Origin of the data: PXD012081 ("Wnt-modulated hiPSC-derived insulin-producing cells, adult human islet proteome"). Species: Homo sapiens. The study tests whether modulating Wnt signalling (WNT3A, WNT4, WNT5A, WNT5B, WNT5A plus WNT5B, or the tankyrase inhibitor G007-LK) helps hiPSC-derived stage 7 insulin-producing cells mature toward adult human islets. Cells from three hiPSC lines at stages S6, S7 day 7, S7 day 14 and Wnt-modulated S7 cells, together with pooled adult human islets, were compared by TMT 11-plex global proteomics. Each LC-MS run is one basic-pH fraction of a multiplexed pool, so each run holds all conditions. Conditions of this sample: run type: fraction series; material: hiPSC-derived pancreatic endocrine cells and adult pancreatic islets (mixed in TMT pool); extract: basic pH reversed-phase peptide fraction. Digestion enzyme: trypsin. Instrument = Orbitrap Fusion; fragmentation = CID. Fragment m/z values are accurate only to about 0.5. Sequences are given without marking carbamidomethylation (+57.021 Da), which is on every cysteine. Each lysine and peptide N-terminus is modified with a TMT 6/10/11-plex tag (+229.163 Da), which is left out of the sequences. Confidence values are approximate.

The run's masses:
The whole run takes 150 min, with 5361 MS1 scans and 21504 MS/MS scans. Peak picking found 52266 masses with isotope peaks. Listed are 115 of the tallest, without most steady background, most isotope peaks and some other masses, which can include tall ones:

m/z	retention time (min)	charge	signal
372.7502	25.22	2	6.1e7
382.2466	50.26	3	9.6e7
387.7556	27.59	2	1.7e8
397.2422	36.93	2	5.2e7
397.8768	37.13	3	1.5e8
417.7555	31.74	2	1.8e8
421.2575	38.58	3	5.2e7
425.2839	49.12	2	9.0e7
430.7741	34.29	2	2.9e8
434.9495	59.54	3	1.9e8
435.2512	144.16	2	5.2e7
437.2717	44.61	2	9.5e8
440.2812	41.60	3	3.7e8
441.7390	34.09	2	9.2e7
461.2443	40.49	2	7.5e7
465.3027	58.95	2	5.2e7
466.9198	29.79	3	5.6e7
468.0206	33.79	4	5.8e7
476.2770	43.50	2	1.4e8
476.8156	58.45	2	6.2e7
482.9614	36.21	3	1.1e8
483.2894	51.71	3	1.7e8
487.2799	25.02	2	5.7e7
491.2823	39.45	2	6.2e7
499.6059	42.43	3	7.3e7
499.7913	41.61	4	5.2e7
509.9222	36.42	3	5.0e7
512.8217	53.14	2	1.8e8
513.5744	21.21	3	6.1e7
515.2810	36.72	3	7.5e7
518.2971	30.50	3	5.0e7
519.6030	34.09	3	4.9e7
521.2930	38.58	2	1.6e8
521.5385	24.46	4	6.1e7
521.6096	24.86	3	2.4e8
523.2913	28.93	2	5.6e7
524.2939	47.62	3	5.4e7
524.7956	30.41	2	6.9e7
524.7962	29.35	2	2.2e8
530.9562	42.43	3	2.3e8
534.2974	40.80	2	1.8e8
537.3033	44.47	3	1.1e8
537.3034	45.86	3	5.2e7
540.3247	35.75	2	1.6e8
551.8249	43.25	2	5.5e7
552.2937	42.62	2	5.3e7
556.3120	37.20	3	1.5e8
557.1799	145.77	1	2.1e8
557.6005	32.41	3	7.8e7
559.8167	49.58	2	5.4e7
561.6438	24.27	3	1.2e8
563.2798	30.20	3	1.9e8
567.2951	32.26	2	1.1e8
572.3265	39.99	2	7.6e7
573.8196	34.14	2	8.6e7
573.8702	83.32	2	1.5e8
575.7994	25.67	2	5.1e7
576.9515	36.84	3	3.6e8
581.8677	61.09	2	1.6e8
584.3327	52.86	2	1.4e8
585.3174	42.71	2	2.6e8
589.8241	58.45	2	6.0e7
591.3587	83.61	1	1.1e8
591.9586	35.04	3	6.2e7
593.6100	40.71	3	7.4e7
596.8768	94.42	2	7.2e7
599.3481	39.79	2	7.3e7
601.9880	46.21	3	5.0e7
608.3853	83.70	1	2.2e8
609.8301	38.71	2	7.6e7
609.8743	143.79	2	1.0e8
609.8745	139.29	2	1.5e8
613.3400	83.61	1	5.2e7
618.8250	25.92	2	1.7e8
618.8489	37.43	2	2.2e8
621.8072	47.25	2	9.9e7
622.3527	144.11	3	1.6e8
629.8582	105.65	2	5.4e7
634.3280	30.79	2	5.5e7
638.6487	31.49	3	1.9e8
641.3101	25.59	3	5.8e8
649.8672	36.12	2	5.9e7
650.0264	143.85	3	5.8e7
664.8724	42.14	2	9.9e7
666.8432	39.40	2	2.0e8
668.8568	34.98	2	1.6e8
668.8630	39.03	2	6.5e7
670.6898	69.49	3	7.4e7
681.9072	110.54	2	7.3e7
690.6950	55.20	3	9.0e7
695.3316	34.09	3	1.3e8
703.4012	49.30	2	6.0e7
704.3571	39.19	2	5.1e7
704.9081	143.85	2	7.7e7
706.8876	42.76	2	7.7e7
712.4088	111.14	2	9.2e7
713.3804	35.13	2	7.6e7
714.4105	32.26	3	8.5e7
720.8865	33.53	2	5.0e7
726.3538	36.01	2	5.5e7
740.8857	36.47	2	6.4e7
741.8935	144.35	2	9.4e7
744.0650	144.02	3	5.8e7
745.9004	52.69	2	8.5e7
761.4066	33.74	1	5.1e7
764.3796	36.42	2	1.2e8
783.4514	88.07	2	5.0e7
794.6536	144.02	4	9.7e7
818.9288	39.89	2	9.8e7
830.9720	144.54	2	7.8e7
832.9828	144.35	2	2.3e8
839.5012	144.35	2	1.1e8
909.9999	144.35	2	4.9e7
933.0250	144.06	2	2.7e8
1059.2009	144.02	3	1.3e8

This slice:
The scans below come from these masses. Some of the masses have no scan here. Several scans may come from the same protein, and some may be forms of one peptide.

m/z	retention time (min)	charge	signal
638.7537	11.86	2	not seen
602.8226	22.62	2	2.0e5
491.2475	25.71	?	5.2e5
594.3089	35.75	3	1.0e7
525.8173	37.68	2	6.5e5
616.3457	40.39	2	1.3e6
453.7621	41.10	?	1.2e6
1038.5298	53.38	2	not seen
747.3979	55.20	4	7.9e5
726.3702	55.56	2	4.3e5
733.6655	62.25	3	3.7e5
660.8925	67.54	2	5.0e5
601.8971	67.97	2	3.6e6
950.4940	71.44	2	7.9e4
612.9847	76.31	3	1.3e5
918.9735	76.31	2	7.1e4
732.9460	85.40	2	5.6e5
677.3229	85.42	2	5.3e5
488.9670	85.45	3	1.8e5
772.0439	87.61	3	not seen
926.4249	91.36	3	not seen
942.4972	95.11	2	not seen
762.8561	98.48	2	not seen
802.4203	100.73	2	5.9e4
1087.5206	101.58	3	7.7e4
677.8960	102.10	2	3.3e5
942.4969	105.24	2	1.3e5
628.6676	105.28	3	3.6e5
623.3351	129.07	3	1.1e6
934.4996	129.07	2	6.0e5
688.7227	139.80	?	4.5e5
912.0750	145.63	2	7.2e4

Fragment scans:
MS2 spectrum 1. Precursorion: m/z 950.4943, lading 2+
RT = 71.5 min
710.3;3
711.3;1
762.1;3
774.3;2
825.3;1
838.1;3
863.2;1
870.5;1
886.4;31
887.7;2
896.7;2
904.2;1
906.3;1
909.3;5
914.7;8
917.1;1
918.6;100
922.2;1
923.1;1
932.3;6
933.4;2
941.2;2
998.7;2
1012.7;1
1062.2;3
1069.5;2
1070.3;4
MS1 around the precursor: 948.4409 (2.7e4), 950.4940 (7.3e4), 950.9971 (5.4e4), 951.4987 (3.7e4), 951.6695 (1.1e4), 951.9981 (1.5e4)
Matches: {"GM(ox)TSSEPISIM(ox)EK": 0.60, "something else": 0.40}
Assignments: none made

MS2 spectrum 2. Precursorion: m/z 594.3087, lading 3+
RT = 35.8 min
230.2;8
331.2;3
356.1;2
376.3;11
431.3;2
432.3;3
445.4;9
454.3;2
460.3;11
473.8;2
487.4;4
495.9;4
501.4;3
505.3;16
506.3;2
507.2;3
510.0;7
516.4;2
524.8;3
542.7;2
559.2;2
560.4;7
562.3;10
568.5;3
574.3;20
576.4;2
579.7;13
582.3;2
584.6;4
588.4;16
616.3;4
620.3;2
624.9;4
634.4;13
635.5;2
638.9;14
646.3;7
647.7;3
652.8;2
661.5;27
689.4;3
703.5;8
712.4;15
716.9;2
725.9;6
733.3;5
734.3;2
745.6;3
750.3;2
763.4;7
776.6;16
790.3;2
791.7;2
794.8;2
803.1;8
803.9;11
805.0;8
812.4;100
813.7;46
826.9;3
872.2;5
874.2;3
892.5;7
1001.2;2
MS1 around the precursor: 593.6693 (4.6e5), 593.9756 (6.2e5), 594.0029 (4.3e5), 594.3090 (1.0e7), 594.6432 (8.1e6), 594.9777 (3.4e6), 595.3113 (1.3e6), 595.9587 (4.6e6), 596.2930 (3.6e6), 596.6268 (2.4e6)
Matches: {"TEWSREEEEK": 0.99}
Assignments:
y1+: 376.3
y2+: 505.3
y3+: 634.4
y4+: 763.4
y5+: 892.5
y6++: 524.8
y7++: 568.5
y8++: 661.5
y9++: 725.9
b1+: 331.2
b2+: 460.3
b3+: 646.3
b4+: 733.3
b5++: 445.4
b6++: 510.0
b7++: 574.3
b8++: 638.9
b9++: 703.5
y2-H2O+: 487.4
y3-H2O+: 616.3
a2+: 432.3
parent-H2O+++: 588.4
y2+ 13C: 506.3
y3+ 13C: 635.5
b4+ 13C: 734.3

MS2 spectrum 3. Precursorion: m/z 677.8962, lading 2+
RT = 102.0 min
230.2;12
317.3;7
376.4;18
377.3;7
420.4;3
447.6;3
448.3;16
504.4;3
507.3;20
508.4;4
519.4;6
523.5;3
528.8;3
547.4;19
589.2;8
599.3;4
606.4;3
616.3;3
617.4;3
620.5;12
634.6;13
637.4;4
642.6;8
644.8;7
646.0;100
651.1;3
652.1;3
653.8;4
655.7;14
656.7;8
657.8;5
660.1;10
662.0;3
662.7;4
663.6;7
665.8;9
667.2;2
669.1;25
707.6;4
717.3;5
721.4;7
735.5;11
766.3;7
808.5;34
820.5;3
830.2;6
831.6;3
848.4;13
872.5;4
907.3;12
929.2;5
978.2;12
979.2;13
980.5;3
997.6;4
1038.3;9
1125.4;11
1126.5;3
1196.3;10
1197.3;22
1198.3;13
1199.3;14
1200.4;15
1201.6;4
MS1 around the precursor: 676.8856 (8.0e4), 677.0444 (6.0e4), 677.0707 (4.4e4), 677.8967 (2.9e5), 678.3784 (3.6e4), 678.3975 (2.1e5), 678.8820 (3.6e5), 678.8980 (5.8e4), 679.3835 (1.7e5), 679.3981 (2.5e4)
Matches: {"SMVSTIMK": 0.99}
Assignments:
y1+: 376.4
y2+: 507.3
y3+: 620.5
y4+: 721.4
y5+: 808.5
b1+: 317.3
b2+: 448.3
b3+: 547.4
b4+: 634.6
b5+: 735.5
b6+: 848.4
b4-H2O+: 616.3
b5-H2O+: 717.3
a2+: 420.4
a3+: 519.4
a4+: 606.4
a6+: 820.5
parent-H2O++: 669.1
y2+ 13C: 508.4

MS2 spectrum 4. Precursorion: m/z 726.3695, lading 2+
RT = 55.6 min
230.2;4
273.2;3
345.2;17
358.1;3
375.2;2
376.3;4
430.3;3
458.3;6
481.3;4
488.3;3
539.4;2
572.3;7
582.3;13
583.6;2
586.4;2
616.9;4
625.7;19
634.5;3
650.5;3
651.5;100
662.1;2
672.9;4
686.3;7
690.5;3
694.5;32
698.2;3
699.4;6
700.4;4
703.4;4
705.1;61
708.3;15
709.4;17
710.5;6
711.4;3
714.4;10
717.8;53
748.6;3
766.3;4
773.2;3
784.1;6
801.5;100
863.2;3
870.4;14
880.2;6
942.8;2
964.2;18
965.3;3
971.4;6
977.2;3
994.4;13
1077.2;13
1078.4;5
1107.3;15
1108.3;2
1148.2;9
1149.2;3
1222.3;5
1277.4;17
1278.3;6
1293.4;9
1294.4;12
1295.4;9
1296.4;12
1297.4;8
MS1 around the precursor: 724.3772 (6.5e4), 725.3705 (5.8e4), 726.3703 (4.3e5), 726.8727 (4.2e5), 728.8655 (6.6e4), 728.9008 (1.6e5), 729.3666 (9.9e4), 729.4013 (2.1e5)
Matches: {"DINNDYLAER": 0.99}
Assignments:
y3+: 375.2
y4+: 488.3
y5+: 651.5
y6+: 766.3
y8+: 994.4
y9+: 1107.3
b1+: 345.2
b2+: 458.3
b3+: 572.3
b4+: 686.3
b5+: 801.5
b6+: 964.2
b7+: 1077.2
b9+: 1277.4
y3-NH3+: 358.1
y7-NH3+: 863.2
a2+: 430.3
b6+ 13C: 965.3
y9+ 13C: 1108.3
b9+ 13C: 1278.3

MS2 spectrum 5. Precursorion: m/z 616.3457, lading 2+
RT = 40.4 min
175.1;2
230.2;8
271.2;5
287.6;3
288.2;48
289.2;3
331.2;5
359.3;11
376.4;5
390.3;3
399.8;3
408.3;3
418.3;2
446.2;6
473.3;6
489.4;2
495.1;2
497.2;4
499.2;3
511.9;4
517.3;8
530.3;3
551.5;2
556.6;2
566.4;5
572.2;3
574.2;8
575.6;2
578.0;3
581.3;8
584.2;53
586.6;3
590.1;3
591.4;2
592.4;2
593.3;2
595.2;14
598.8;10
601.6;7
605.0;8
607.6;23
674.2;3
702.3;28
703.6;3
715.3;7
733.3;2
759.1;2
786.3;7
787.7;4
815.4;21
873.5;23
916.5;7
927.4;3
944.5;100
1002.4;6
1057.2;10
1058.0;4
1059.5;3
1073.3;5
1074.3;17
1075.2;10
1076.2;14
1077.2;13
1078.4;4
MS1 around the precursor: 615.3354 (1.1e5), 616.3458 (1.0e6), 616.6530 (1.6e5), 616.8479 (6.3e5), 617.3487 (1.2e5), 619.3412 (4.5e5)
Matches: {"ESAGQLEIR": 0.99}
Assignments:
y1+: 175.1
y2+: 288.2
y4+: 530.3
y6+: 715.3
y7+: 786.3
y8+: 873.5
b1+: 359.3
b2+: 446.2
b3+: 517.3
b4+: 574.2
b5+: 702.3
b6+: 815.4
b7+: 944.5
y2-NH3+: 271.2
b3-H2O+: 499.2
b7-NH3+: 927.4
a1+: 331.2
a2+: 418.3
a3+: 489.4
a7+: 916.5
parent-H2O++: 607.6

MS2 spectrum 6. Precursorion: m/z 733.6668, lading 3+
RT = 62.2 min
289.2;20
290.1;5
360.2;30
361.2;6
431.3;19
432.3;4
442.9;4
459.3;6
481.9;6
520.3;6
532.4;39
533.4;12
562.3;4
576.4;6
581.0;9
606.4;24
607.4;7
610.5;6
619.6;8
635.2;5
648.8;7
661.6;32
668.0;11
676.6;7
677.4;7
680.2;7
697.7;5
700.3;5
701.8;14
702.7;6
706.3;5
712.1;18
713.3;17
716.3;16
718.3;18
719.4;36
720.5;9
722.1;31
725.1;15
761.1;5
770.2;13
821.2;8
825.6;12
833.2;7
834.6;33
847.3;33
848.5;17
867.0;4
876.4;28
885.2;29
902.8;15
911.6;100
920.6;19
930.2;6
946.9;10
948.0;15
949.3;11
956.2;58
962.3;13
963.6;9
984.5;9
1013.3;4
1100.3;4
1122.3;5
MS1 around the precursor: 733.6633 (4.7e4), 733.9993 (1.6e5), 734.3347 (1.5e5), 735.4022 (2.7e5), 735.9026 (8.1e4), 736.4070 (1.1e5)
Matches: {"QTFLQDCEDDGETAAGGR": 0.99}
Assignments:
y3+: 289.2
y4+: 360.2
y5+: 431.3
y6+: 532.4
y7+: 661.6
y8+: 718.3
y9+: 833.2
y12++: 619.6
b2+: 459.3
b3+: 606.4
b4+: 719.4
b5+: 847.3
b11++: 770.2
b12++: 834.6
b13++: 885.2
b14++: 920.6
b15++: 956.2
b16++: 984.5
y8-H2O+: 700.3
y13-H2O++: 668.0
b12-H2O++: 825.6
b14-H2O++: 911.6
b15-H2O++: 946.9
y4+ 13C: 361.2
y5+ 13C: 432.3
y6+ 13C: 533.4
b3+ 13C: 607.4
b4+ 13C: 720.5

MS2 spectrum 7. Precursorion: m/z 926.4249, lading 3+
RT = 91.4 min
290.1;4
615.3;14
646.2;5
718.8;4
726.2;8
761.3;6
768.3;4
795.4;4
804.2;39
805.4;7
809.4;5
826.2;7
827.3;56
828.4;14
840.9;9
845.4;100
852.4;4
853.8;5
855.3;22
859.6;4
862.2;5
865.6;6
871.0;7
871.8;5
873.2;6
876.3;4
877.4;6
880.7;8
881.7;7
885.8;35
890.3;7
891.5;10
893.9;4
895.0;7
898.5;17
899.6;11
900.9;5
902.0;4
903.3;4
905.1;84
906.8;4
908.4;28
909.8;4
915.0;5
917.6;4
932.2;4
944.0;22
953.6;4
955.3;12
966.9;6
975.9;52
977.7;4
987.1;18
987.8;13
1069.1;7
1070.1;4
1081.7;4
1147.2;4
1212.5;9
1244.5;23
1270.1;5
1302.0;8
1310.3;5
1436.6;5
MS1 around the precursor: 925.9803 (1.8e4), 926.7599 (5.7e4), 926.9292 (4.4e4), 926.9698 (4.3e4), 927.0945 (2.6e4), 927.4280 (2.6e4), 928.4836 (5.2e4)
Matches: {"WAQPDPM(ox)AQAGFYHQPASSGDDR": 0.90}
Assignments:
y2+: 290.1
y8+: 804.2
y9+: 932.2
y13+: 1436.6
y13++: 718.8
y16++: 853.8
y18++: 975.9
b3+: 615.3
b5+: 827.3
b13++: 855.3
b15++: 987.1
b21++: 1244.5
b22++: 1302.0
y8+ 13C: 805.4
b5+ 13C: 828.4

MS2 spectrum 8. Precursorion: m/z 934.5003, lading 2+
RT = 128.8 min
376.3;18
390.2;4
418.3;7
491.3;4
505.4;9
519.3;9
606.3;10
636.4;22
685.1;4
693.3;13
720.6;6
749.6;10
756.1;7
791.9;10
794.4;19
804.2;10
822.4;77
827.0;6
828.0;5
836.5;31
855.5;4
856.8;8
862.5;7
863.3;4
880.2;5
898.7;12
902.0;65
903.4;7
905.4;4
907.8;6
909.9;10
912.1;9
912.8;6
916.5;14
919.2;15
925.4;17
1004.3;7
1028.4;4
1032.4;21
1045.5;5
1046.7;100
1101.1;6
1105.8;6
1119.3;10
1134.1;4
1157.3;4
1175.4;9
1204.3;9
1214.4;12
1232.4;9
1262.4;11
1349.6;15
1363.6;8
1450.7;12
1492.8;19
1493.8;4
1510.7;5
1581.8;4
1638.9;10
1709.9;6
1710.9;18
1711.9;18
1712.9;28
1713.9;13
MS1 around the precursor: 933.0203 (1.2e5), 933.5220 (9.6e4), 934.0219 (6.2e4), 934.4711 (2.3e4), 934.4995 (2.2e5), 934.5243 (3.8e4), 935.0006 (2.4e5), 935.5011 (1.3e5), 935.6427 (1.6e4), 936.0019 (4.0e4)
Matches: {"GMTSSEPISIMEK": 0.99}
Assignments:
y1+: 376.3
y2+: 505.4
y3+: 636.4
y4+: 749.6
y5+: 836.5
y7+: 1046.7
y10+: 1349.6
y11+: 1450.7
y12+: 1581.8
y12++: 791.9
b2+: 418.3
b3+: 519.3
b4+: 606.3
b5+: 693.3
b6+: 822.4
b7+: 919.2
b8+: 1032.4
b10+: 1232.4
b11+: 1363.6
b12+: 1492.8
b6-H2O+: 804.2
a2+: 390.2
a3+: 491.3
a6+: 794.4
parent-H2O++: 925.4
b12+ 13C: 1493.8

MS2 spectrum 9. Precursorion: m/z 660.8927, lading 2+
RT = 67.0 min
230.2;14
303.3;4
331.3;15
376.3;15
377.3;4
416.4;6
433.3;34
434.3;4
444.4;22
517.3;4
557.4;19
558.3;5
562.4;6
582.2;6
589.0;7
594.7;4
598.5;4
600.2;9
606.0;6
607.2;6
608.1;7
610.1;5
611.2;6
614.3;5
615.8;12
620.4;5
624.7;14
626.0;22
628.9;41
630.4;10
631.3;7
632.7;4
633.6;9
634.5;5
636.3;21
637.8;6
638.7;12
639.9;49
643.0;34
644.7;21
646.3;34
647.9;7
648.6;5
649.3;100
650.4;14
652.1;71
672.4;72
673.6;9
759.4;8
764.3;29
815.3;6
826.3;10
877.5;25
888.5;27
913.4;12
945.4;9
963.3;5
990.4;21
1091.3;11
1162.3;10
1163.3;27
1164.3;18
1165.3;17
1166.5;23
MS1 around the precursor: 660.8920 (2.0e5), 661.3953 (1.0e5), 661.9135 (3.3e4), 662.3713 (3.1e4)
Matches: {"TLLDSEGK": 0.99}
Assignments:
y1+: 376.3
y2+: 433.3
y3+: 562.4
y4+: 649.3
y5+: 764.3
y6+: 877.5
y7+: 990.4
b1+: 331.3
b2+: 444.4
b3+: 557.4
b4+: 672.4
b5+: 759.4
b6+: 888.5
b7+: 945.4
a1+: 303.3
parent-H2O++: 652.1
y1+ 13C: 377.3
y2+ 13C: 434.3
b3+ 13C: 558.3
y4+ 13C: 650.4
b4+ 13C: 673.6

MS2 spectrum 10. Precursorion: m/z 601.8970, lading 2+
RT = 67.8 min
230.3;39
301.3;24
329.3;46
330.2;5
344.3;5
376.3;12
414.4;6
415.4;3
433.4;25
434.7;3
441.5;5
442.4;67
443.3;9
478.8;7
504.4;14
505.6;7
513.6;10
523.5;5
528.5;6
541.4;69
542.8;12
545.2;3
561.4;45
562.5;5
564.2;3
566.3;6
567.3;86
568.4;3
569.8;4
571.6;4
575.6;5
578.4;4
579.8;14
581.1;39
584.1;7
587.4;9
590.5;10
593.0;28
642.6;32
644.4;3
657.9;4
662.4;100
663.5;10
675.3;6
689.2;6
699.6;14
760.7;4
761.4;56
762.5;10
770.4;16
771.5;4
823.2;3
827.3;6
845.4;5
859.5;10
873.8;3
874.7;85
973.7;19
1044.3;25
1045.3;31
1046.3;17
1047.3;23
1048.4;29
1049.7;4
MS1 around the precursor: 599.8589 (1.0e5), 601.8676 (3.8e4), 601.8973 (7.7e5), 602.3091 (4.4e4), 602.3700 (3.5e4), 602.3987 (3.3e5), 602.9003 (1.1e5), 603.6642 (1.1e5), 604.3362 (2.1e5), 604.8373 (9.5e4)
Matches: {"VLVTGAGK": 0.99}
Assignments:
y1+: 376.3
y2+: 433.4
y3+: 504.4
y4+: 561.4
y5+: 662.4
y6+: 761.4
y7+: 874.7
b1+: 329.3
b2+: 442.4
b3+: 541.4
b4+: 642.6
b5+: 699.6
y5-H2O+: 644.4
b3-H2O+: 523.5
a1+: 301.3
a2+: 414.4
a3+: 513.6
parent-H2O++: 593.0
b2+ 13C: 443.3
y4+ 13C: 562.5
y5+ 13C: 663.5
y6+ 13C: 762.5

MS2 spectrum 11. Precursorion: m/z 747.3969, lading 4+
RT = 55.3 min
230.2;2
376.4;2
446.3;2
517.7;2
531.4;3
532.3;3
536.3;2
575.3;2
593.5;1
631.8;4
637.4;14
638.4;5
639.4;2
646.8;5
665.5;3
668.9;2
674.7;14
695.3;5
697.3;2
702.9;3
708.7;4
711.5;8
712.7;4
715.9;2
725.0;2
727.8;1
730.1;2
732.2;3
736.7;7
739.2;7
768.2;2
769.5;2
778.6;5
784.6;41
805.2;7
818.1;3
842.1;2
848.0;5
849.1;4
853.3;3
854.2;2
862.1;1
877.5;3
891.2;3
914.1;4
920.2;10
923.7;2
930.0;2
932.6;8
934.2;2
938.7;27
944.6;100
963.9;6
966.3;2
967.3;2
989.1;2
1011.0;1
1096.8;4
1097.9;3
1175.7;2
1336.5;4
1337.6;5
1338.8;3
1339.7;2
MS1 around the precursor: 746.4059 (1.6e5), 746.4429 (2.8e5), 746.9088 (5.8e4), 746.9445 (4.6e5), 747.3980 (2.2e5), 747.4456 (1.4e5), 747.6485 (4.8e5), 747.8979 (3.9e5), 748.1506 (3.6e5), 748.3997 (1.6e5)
Matches: {"SEEKETEENKELTDTCK": 0.99}
Assignments:
y3+: 637.4
y5+: 853.3
b4+: 932.6
b5++: 531.4
b11+++: 674.7
y3+ 13C: 638.4
y5+ 13C: 854.2

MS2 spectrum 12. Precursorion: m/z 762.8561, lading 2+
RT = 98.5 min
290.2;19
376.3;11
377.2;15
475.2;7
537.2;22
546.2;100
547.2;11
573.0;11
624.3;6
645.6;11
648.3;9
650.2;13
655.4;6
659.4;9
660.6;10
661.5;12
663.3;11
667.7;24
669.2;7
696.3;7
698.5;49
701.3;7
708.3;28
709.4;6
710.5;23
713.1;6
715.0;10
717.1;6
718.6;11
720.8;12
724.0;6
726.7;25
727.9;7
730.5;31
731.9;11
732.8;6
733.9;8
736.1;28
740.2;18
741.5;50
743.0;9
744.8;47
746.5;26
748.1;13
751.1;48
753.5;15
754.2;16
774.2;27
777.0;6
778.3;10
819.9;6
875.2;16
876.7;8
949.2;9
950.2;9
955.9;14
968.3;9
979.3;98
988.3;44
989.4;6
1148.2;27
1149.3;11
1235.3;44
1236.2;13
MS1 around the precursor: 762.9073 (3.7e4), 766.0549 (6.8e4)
Matches: {"CGVPMTLCSPSS": 0.99}
Assignments:
y3+: 290.2
y4+: 377.2
y5+: 537.2
y6+: 650.2
y7+: 751.1
y9+: 979.3
b3+: 546.2
b5+: 774.2
b6+: 875.2
b7+: 988.3
b8+: 1148.2
b9+: 1235.3
b3+ 13C: 547.2
b7+ 13C: 989.4
b8+ 13C: 1149.3
b9+ 13C: 1236.2

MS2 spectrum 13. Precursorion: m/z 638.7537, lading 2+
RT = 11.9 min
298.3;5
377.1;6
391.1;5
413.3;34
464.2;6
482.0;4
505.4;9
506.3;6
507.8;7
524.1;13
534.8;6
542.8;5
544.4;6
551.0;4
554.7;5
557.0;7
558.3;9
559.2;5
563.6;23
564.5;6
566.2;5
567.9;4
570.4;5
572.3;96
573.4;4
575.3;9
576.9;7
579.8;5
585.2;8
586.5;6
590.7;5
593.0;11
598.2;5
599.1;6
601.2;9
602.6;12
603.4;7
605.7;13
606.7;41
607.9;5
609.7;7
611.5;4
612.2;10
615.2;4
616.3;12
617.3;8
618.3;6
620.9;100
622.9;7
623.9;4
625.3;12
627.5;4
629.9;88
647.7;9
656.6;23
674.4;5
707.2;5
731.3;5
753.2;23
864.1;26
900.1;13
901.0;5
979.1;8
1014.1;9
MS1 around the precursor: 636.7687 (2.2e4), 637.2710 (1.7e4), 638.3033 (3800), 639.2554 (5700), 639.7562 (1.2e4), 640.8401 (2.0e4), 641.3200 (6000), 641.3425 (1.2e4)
Matches: no peptide assigned

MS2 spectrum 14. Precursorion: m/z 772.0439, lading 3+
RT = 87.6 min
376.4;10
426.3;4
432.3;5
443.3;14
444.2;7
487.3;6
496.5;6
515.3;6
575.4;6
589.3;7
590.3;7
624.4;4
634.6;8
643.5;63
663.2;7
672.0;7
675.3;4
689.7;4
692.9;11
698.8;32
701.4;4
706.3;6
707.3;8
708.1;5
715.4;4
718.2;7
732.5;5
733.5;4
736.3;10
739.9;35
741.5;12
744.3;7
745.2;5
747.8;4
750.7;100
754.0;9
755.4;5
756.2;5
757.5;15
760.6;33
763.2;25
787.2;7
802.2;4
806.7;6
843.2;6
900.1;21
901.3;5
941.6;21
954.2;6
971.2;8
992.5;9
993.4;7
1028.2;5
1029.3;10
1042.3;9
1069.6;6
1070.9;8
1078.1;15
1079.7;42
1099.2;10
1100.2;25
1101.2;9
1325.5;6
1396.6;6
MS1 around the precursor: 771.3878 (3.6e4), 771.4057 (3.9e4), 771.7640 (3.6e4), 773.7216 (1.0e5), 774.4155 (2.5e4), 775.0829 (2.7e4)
Matches: {"ACNPLDAGPM(ox)VVHCSAGVGR at M+1": 0.25, "something else": 0.75}
Assignments:
y7+: 706.3
y12++: 643.5
y14++: 707.3
b3+: 575.4
b12++: 736.3
b2-H2O+: 443.3
a5+: 757.5

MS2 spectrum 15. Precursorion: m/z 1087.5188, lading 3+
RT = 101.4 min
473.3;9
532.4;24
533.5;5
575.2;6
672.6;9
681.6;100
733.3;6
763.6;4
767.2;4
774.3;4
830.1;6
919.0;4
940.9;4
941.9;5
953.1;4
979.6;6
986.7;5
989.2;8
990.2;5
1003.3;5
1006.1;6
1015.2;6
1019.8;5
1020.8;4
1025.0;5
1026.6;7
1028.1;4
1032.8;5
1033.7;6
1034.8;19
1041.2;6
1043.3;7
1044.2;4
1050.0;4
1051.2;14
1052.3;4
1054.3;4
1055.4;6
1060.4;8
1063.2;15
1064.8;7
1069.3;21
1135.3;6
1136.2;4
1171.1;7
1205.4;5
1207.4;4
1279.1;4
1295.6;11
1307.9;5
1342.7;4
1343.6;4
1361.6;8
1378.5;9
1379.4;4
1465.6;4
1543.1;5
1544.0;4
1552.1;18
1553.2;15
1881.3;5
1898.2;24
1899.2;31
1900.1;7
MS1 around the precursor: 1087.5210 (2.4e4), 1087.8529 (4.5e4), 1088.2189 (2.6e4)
Matches: {"SEEASWSESGVSSSSGDGPFAGGEVDKR at M+1": 0.99}
Assignments:
y2+: 532.4
y8+: 1060.4
y9+: 1207.4
y11+: 1361.6
y11++: 681.6
y20++: 1063.2
y22++: 1171.1
b3+: 575.2
b5+: 733.3
b8+: 1135.3
b11+: 1378.5
b12+: 1465.6
b27++: 1543.1
y2+ 13C: 533.5
b8+ 13C: 1136.2
b11+ 13C: 1379.4

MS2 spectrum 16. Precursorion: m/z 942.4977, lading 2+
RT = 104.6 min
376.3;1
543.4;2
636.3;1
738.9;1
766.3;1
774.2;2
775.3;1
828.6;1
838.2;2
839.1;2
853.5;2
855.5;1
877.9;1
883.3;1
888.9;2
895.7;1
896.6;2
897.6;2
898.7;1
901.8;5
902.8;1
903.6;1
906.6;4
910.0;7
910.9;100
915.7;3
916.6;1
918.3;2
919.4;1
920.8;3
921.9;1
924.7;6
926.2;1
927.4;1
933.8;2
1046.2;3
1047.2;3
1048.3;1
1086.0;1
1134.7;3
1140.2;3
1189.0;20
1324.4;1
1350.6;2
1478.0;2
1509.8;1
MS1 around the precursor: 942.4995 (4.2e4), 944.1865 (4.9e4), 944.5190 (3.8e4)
Matches: {"GM(ox)TSSEPISIMEK": 0.90}
Assignments:
b6+: 838.2

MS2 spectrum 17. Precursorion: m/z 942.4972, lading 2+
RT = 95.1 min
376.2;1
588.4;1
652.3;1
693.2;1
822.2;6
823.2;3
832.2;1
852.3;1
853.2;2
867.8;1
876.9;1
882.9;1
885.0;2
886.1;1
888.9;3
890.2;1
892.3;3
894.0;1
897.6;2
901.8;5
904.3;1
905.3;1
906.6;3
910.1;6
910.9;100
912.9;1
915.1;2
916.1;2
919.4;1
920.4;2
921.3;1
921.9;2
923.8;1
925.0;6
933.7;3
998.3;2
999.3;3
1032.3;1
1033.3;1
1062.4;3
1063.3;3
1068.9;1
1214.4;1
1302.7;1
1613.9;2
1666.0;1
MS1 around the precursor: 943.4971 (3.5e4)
Matches: {"GMTSSEPISIM(ox)EK": 0.90}
Assignments:
y7+: 1062.4
b6+: 822.2
parent-H2O++: 933.7
b6+ 13C: 823.2

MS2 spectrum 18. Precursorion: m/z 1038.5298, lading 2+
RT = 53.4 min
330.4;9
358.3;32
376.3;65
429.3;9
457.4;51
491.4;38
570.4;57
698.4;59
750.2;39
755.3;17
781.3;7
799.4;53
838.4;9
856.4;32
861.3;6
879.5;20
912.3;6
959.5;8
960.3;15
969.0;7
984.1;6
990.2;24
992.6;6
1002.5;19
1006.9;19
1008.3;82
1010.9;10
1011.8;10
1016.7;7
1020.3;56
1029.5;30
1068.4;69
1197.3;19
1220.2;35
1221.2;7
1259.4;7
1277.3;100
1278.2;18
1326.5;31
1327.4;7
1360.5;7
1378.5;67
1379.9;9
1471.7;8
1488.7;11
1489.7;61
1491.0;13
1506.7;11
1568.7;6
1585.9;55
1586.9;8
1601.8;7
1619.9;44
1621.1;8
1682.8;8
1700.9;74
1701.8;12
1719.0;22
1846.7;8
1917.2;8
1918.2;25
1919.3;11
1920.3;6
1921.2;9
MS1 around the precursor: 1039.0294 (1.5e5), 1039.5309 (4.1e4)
Matches: {"QVIQTGPDEEGSDDK": 0.99}
Assignments:
y1+: 376.3
y2+: 491.4
y5+: 750.2
y6+: 879.5
y7+: 1008.3
y9+: 1220.2
y10+: 1277.3
y11+: 1378.5
y12+: 1506.7
y13+: 1619.9
y14+: 1719.0
b2+: 457.4
b3+: 570.4
b4+: 698.4
b5+: 799.4
b6+: 856.4
b8+: 1068.4
b10+: 1326.5
b13+: 1585.9
b14+: 1700.9
y6-H2O+: 861.3
y10-H2O+: 1259.4
y11-H2O+: 1360.5
y12-H2O+: 1488.7
y13-H2O+: 1601.8
b5-H2O+: 781.3
b6-H2O+: 838.4
b13-NH3+: 1568.7
b14-H2O+: 1682.8
a1+: 330.4
a2+: 429.3
b1+ or y1-H2O+: 358.3
parent-H2O++: 1029.5
y9+ 13C: 1221.2
y10+ 13C: 1278.2
b10+ 13C: 1327.4
b13+ 13C: 1586.9
y13+ 13C: 1621.1
b14+ 13C: 1701.8

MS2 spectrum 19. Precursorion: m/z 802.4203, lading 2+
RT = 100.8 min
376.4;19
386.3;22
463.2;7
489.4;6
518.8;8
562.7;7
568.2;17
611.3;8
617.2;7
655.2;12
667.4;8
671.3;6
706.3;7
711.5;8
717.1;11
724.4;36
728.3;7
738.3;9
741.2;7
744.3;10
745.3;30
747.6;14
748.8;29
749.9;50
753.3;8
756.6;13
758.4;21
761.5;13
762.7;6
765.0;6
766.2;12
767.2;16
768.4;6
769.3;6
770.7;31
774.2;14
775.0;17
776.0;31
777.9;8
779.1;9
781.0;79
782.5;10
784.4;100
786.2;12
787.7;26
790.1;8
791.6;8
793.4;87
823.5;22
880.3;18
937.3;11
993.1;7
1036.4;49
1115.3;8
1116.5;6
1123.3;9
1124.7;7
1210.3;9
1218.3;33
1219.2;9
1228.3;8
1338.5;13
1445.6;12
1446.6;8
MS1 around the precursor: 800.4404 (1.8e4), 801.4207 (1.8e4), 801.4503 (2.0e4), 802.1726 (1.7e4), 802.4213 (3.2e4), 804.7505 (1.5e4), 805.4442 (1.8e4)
Matches: {"GVPGAIVNVSSQCS": 0.99}
Assignments:
y5+: 568.2
y6+: 667.4
y7+: 781.0
y8+: 880.3
y12+: 1218.3
b2+: 386.3
b5+: 611.3
b6+: 724.4
b7+: 823.5
b8+: 937.3
b9+: 1036.4
b12+: 1338.5
y4-H2O+: 463.2
b6-H2O+: 706.3
parent-H2O++: 793.4
y12+ 13C: 1219.2

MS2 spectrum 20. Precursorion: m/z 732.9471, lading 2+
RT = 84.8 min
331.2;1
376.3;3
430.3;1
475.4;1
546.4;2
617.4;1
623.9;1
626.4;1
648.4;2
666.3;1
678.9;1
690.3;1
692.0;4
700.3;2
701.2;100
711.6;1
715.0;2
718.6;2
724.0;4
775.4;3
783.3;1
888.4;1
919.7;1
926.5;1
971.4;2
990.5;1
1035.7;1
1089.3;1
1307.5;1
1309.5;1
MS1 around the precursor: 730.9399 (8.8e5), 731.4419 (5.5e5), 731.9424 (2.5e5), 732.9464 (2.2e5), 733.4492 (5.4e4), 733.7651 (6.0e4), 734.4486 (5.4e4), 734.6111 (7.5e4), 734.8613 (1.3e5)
Matches: {"TVM(ox)LGTAAVK": 0.99}
Assignments:
y1+: 376.3
y6+: 775.4
y5-H2O+: 700.3
parent-H2O++: 724.0

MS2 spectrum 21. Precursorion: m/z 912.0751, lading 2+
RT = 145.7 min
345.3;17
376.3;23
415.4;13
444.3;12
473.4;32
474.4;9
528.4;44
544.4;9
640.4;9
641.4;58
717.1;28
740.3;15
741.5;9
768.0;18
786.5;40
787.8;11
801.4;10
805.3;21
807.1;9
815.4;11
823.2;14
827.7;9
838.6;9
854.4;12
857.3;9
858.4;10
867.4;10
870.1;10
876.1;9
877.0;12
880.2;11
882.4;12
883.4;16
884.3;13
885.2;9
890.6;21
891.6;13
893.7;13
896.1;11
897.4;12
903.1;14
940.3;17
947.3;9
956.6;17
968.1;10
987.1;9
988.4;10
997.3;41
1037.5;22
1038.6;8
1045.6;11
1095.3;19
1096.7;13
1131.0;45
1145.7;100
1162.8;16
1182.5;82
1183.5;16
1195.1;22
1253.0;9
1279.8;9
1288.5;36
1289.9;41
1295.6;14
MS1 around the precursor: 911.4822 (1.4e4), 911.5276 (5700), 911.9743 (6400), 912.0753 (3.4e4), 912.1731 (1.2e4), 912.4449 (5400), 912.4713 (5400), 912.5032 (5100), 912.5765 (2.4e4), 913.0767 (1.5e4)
Matches: {"NALLPEGIPSLLK": 0.98}
Assignments:
y1+: 376.3
y5+: 786.5
y7+: 956.6
y9+: 1182.5
y10+: 1295.6
b3+: 528.4
b4+: 641.4
b6+: 867.4
b8+: 1037.5
parent-H2O++: 903.1
b8+ 13C: 1038.6
y9+ 13C: 1183.5

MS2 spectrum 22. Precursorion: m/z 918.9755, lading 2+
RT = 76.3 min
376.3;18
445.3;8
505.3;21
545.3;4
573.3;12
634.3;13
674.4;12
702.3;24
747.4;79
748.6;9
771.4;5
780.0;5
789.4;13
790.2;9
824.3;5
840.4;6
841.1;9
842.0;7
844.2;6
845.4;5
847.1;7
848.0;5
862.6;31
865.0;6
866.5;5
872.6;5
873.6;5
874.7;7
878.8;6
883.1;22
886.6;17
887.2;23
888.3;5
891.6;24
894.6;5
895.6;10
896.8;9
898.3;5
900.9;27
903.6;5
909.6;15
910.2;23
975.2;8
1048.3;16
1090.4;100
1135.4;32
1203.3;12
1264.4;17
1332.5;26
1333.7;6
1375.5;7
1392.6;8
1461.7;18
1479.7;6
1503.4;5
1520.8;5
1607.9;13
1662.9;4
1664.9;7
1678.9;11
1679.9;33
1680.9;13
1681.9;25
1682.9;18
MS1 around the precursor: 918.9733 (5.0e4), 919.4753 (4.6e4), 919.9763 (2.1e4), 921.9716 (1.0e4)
Matches: {"SQQESWDLEEK": 0.99}
Assignments:
y1+: 376.3
y2+: 505.3
y3+: 634.3
y4+: 747.4
y5+: 862.6
y6+: 1048.3
y7+: 1135.4
y8+: 1264.4
y9+: 1392.6
y10+: 1520.8
b2+: 445.3
b3+: 573.3
b4+: 702.3
b5+: 789.4
b6+: 975.2
b7+: 1090.4
b8+: 1203.3
b9+: 1332.5
b10+: 1461.7
y9-NH3+: 1375.5
b5-H2O+: 771.4
a3+: 545.3
a4+: 674.4
parent-H2O++: 910.2
b5+ 13C: 790.2
b9+ 13C: 1333.7

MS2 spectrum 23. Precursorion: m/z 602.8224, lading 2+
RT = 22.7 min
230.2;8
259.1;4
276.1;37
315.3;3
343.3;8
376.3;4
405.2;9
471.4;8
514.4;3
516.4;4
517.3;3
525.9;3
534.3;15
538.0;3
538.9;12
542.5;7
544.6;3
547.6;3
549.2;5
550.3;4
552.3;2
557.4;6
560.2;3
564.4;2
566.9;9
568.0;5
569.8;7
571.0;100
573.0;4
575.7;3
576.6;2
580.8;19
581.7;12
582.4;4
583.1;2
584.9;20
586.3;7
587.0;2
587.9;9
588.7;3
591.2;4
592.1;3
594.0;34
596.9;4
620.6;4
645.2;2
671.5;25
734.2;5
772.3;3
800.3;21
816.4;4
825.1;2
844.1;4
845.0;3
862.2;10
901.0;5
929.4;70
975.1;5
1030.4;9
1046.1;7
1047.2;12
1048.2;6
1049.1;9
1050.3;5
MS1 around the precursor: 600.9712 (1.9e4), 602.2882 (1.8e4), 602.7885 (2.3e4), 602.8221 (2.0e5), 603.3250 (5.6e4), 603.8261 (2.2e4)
Matches: {"LQAEEETR": 0.99}
Assignments:
y2+: 276.1
y3+: 405.2
y4+: 534.3
y7+: 862.2
b1+: 343.3
b2+: 471.4
b3+: 542.5
b4+: 671.5
b5+: 800.3
b6+: 929.4
b7+: 1030.4
y5-H2O+: 645.2
a1+: 315.3
a3+: 514.4
parent-H2O++: 594.0

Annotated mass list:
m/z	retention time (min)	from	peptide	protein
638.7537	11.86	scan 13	not assigned	-
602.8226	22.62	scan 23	LQAEEETR	SYNM
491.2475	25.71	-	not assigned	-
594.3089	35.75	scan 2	TEWSREEEEK	CDC5L
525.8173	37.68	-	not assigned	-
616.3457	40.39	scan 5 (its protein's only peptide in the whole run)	ESAGQLEIR	ALG13 (rests on one peptide)
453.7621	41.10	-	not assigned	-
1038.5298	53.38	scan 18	QVIQTGPDEEGSDDK	IPO7
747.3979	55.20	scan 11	SEEKETEENKELTDTCK	SMARCC1
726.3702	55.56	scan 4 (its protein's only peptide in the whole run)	DINNDYLAER	TBCK (rests on one peptide)
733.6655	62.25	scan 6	QTFLQDCEDDGETAAGGR	IMPACT
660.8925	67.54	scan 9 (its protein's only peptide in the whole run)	TLLDSEGK	MOXD1 (rests on one peptide)
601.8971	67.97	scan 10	VLVTGAGK	DCXR
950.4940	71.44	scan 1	GM(ox)TSSEPISIM(ox)EK (uncertain)	COL12A1, if the peptide is right
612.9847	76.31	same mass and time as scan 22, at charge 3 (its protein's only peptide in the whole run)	SQQESWDLEEK	CENPH (rests on one peptide)
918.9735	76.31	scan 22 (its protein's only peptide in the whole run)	SQQESWDLEEK	CENPH (rests on one peptide)
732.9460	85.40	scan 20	TVM(ox)LGTAAVK	RAB25
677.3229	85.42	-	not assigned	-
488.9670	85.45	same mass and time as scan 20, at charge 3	TVM(ox)LGTAAVK	RAB25
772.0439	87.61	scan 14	ACNPLDAGPM(ox)VVHCSAGVGR at M+1 (only a guess)	PTPRF, if the peptide is right
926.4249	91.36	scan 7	WAQPDPM(ox)AQAGFYHQPASSGDDR	BIRC6
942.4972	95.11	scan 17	GMTSSEPISIM(ox)EK	COL12A1
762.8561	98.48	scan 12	CGVPMTLCSPSS	TRIM5
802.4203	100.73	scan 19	GVPGAIVNVSSQCS	DCXR
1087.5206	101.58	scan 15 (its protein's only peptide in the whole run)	SEEASWSESGVSSSSGDGPFAGGEVDKR at M+1	GCC1 (rests on one peptide)
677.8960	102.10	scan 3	SMVSTIMK	BIRC6
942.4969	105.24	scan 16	GM(ox)TSSEPISIMEK	COL12A1
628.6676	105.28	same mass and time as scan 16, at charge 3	GM(ox)TSSEPISIMEK	COL12A1
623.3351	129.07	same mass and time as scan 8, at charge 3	GMTSSEPISIMEK	COL12A1
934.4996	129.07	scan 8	GMTSSEPISIMEK	COL12A1
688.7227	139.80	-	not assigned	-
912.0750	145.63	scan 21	NALLPEGIPSLLK	MTTP

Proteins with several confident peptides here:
- Scans 3 and 7: 2 peptides of Dual E2 ubiquitin-conjugating enzyme/E3 ubiquitin-protein ligase BIRC6 (BIRC6, Q9NR09). These scans cover residues 303-325 and 3124-3131 of its 4857 residues.
- Scans 10 and 19: 2 peptides of L-xylulose reductase (DCXR, Q7Z4W1). These scans cover residues 10-17 and 126-139 of its 244 residues.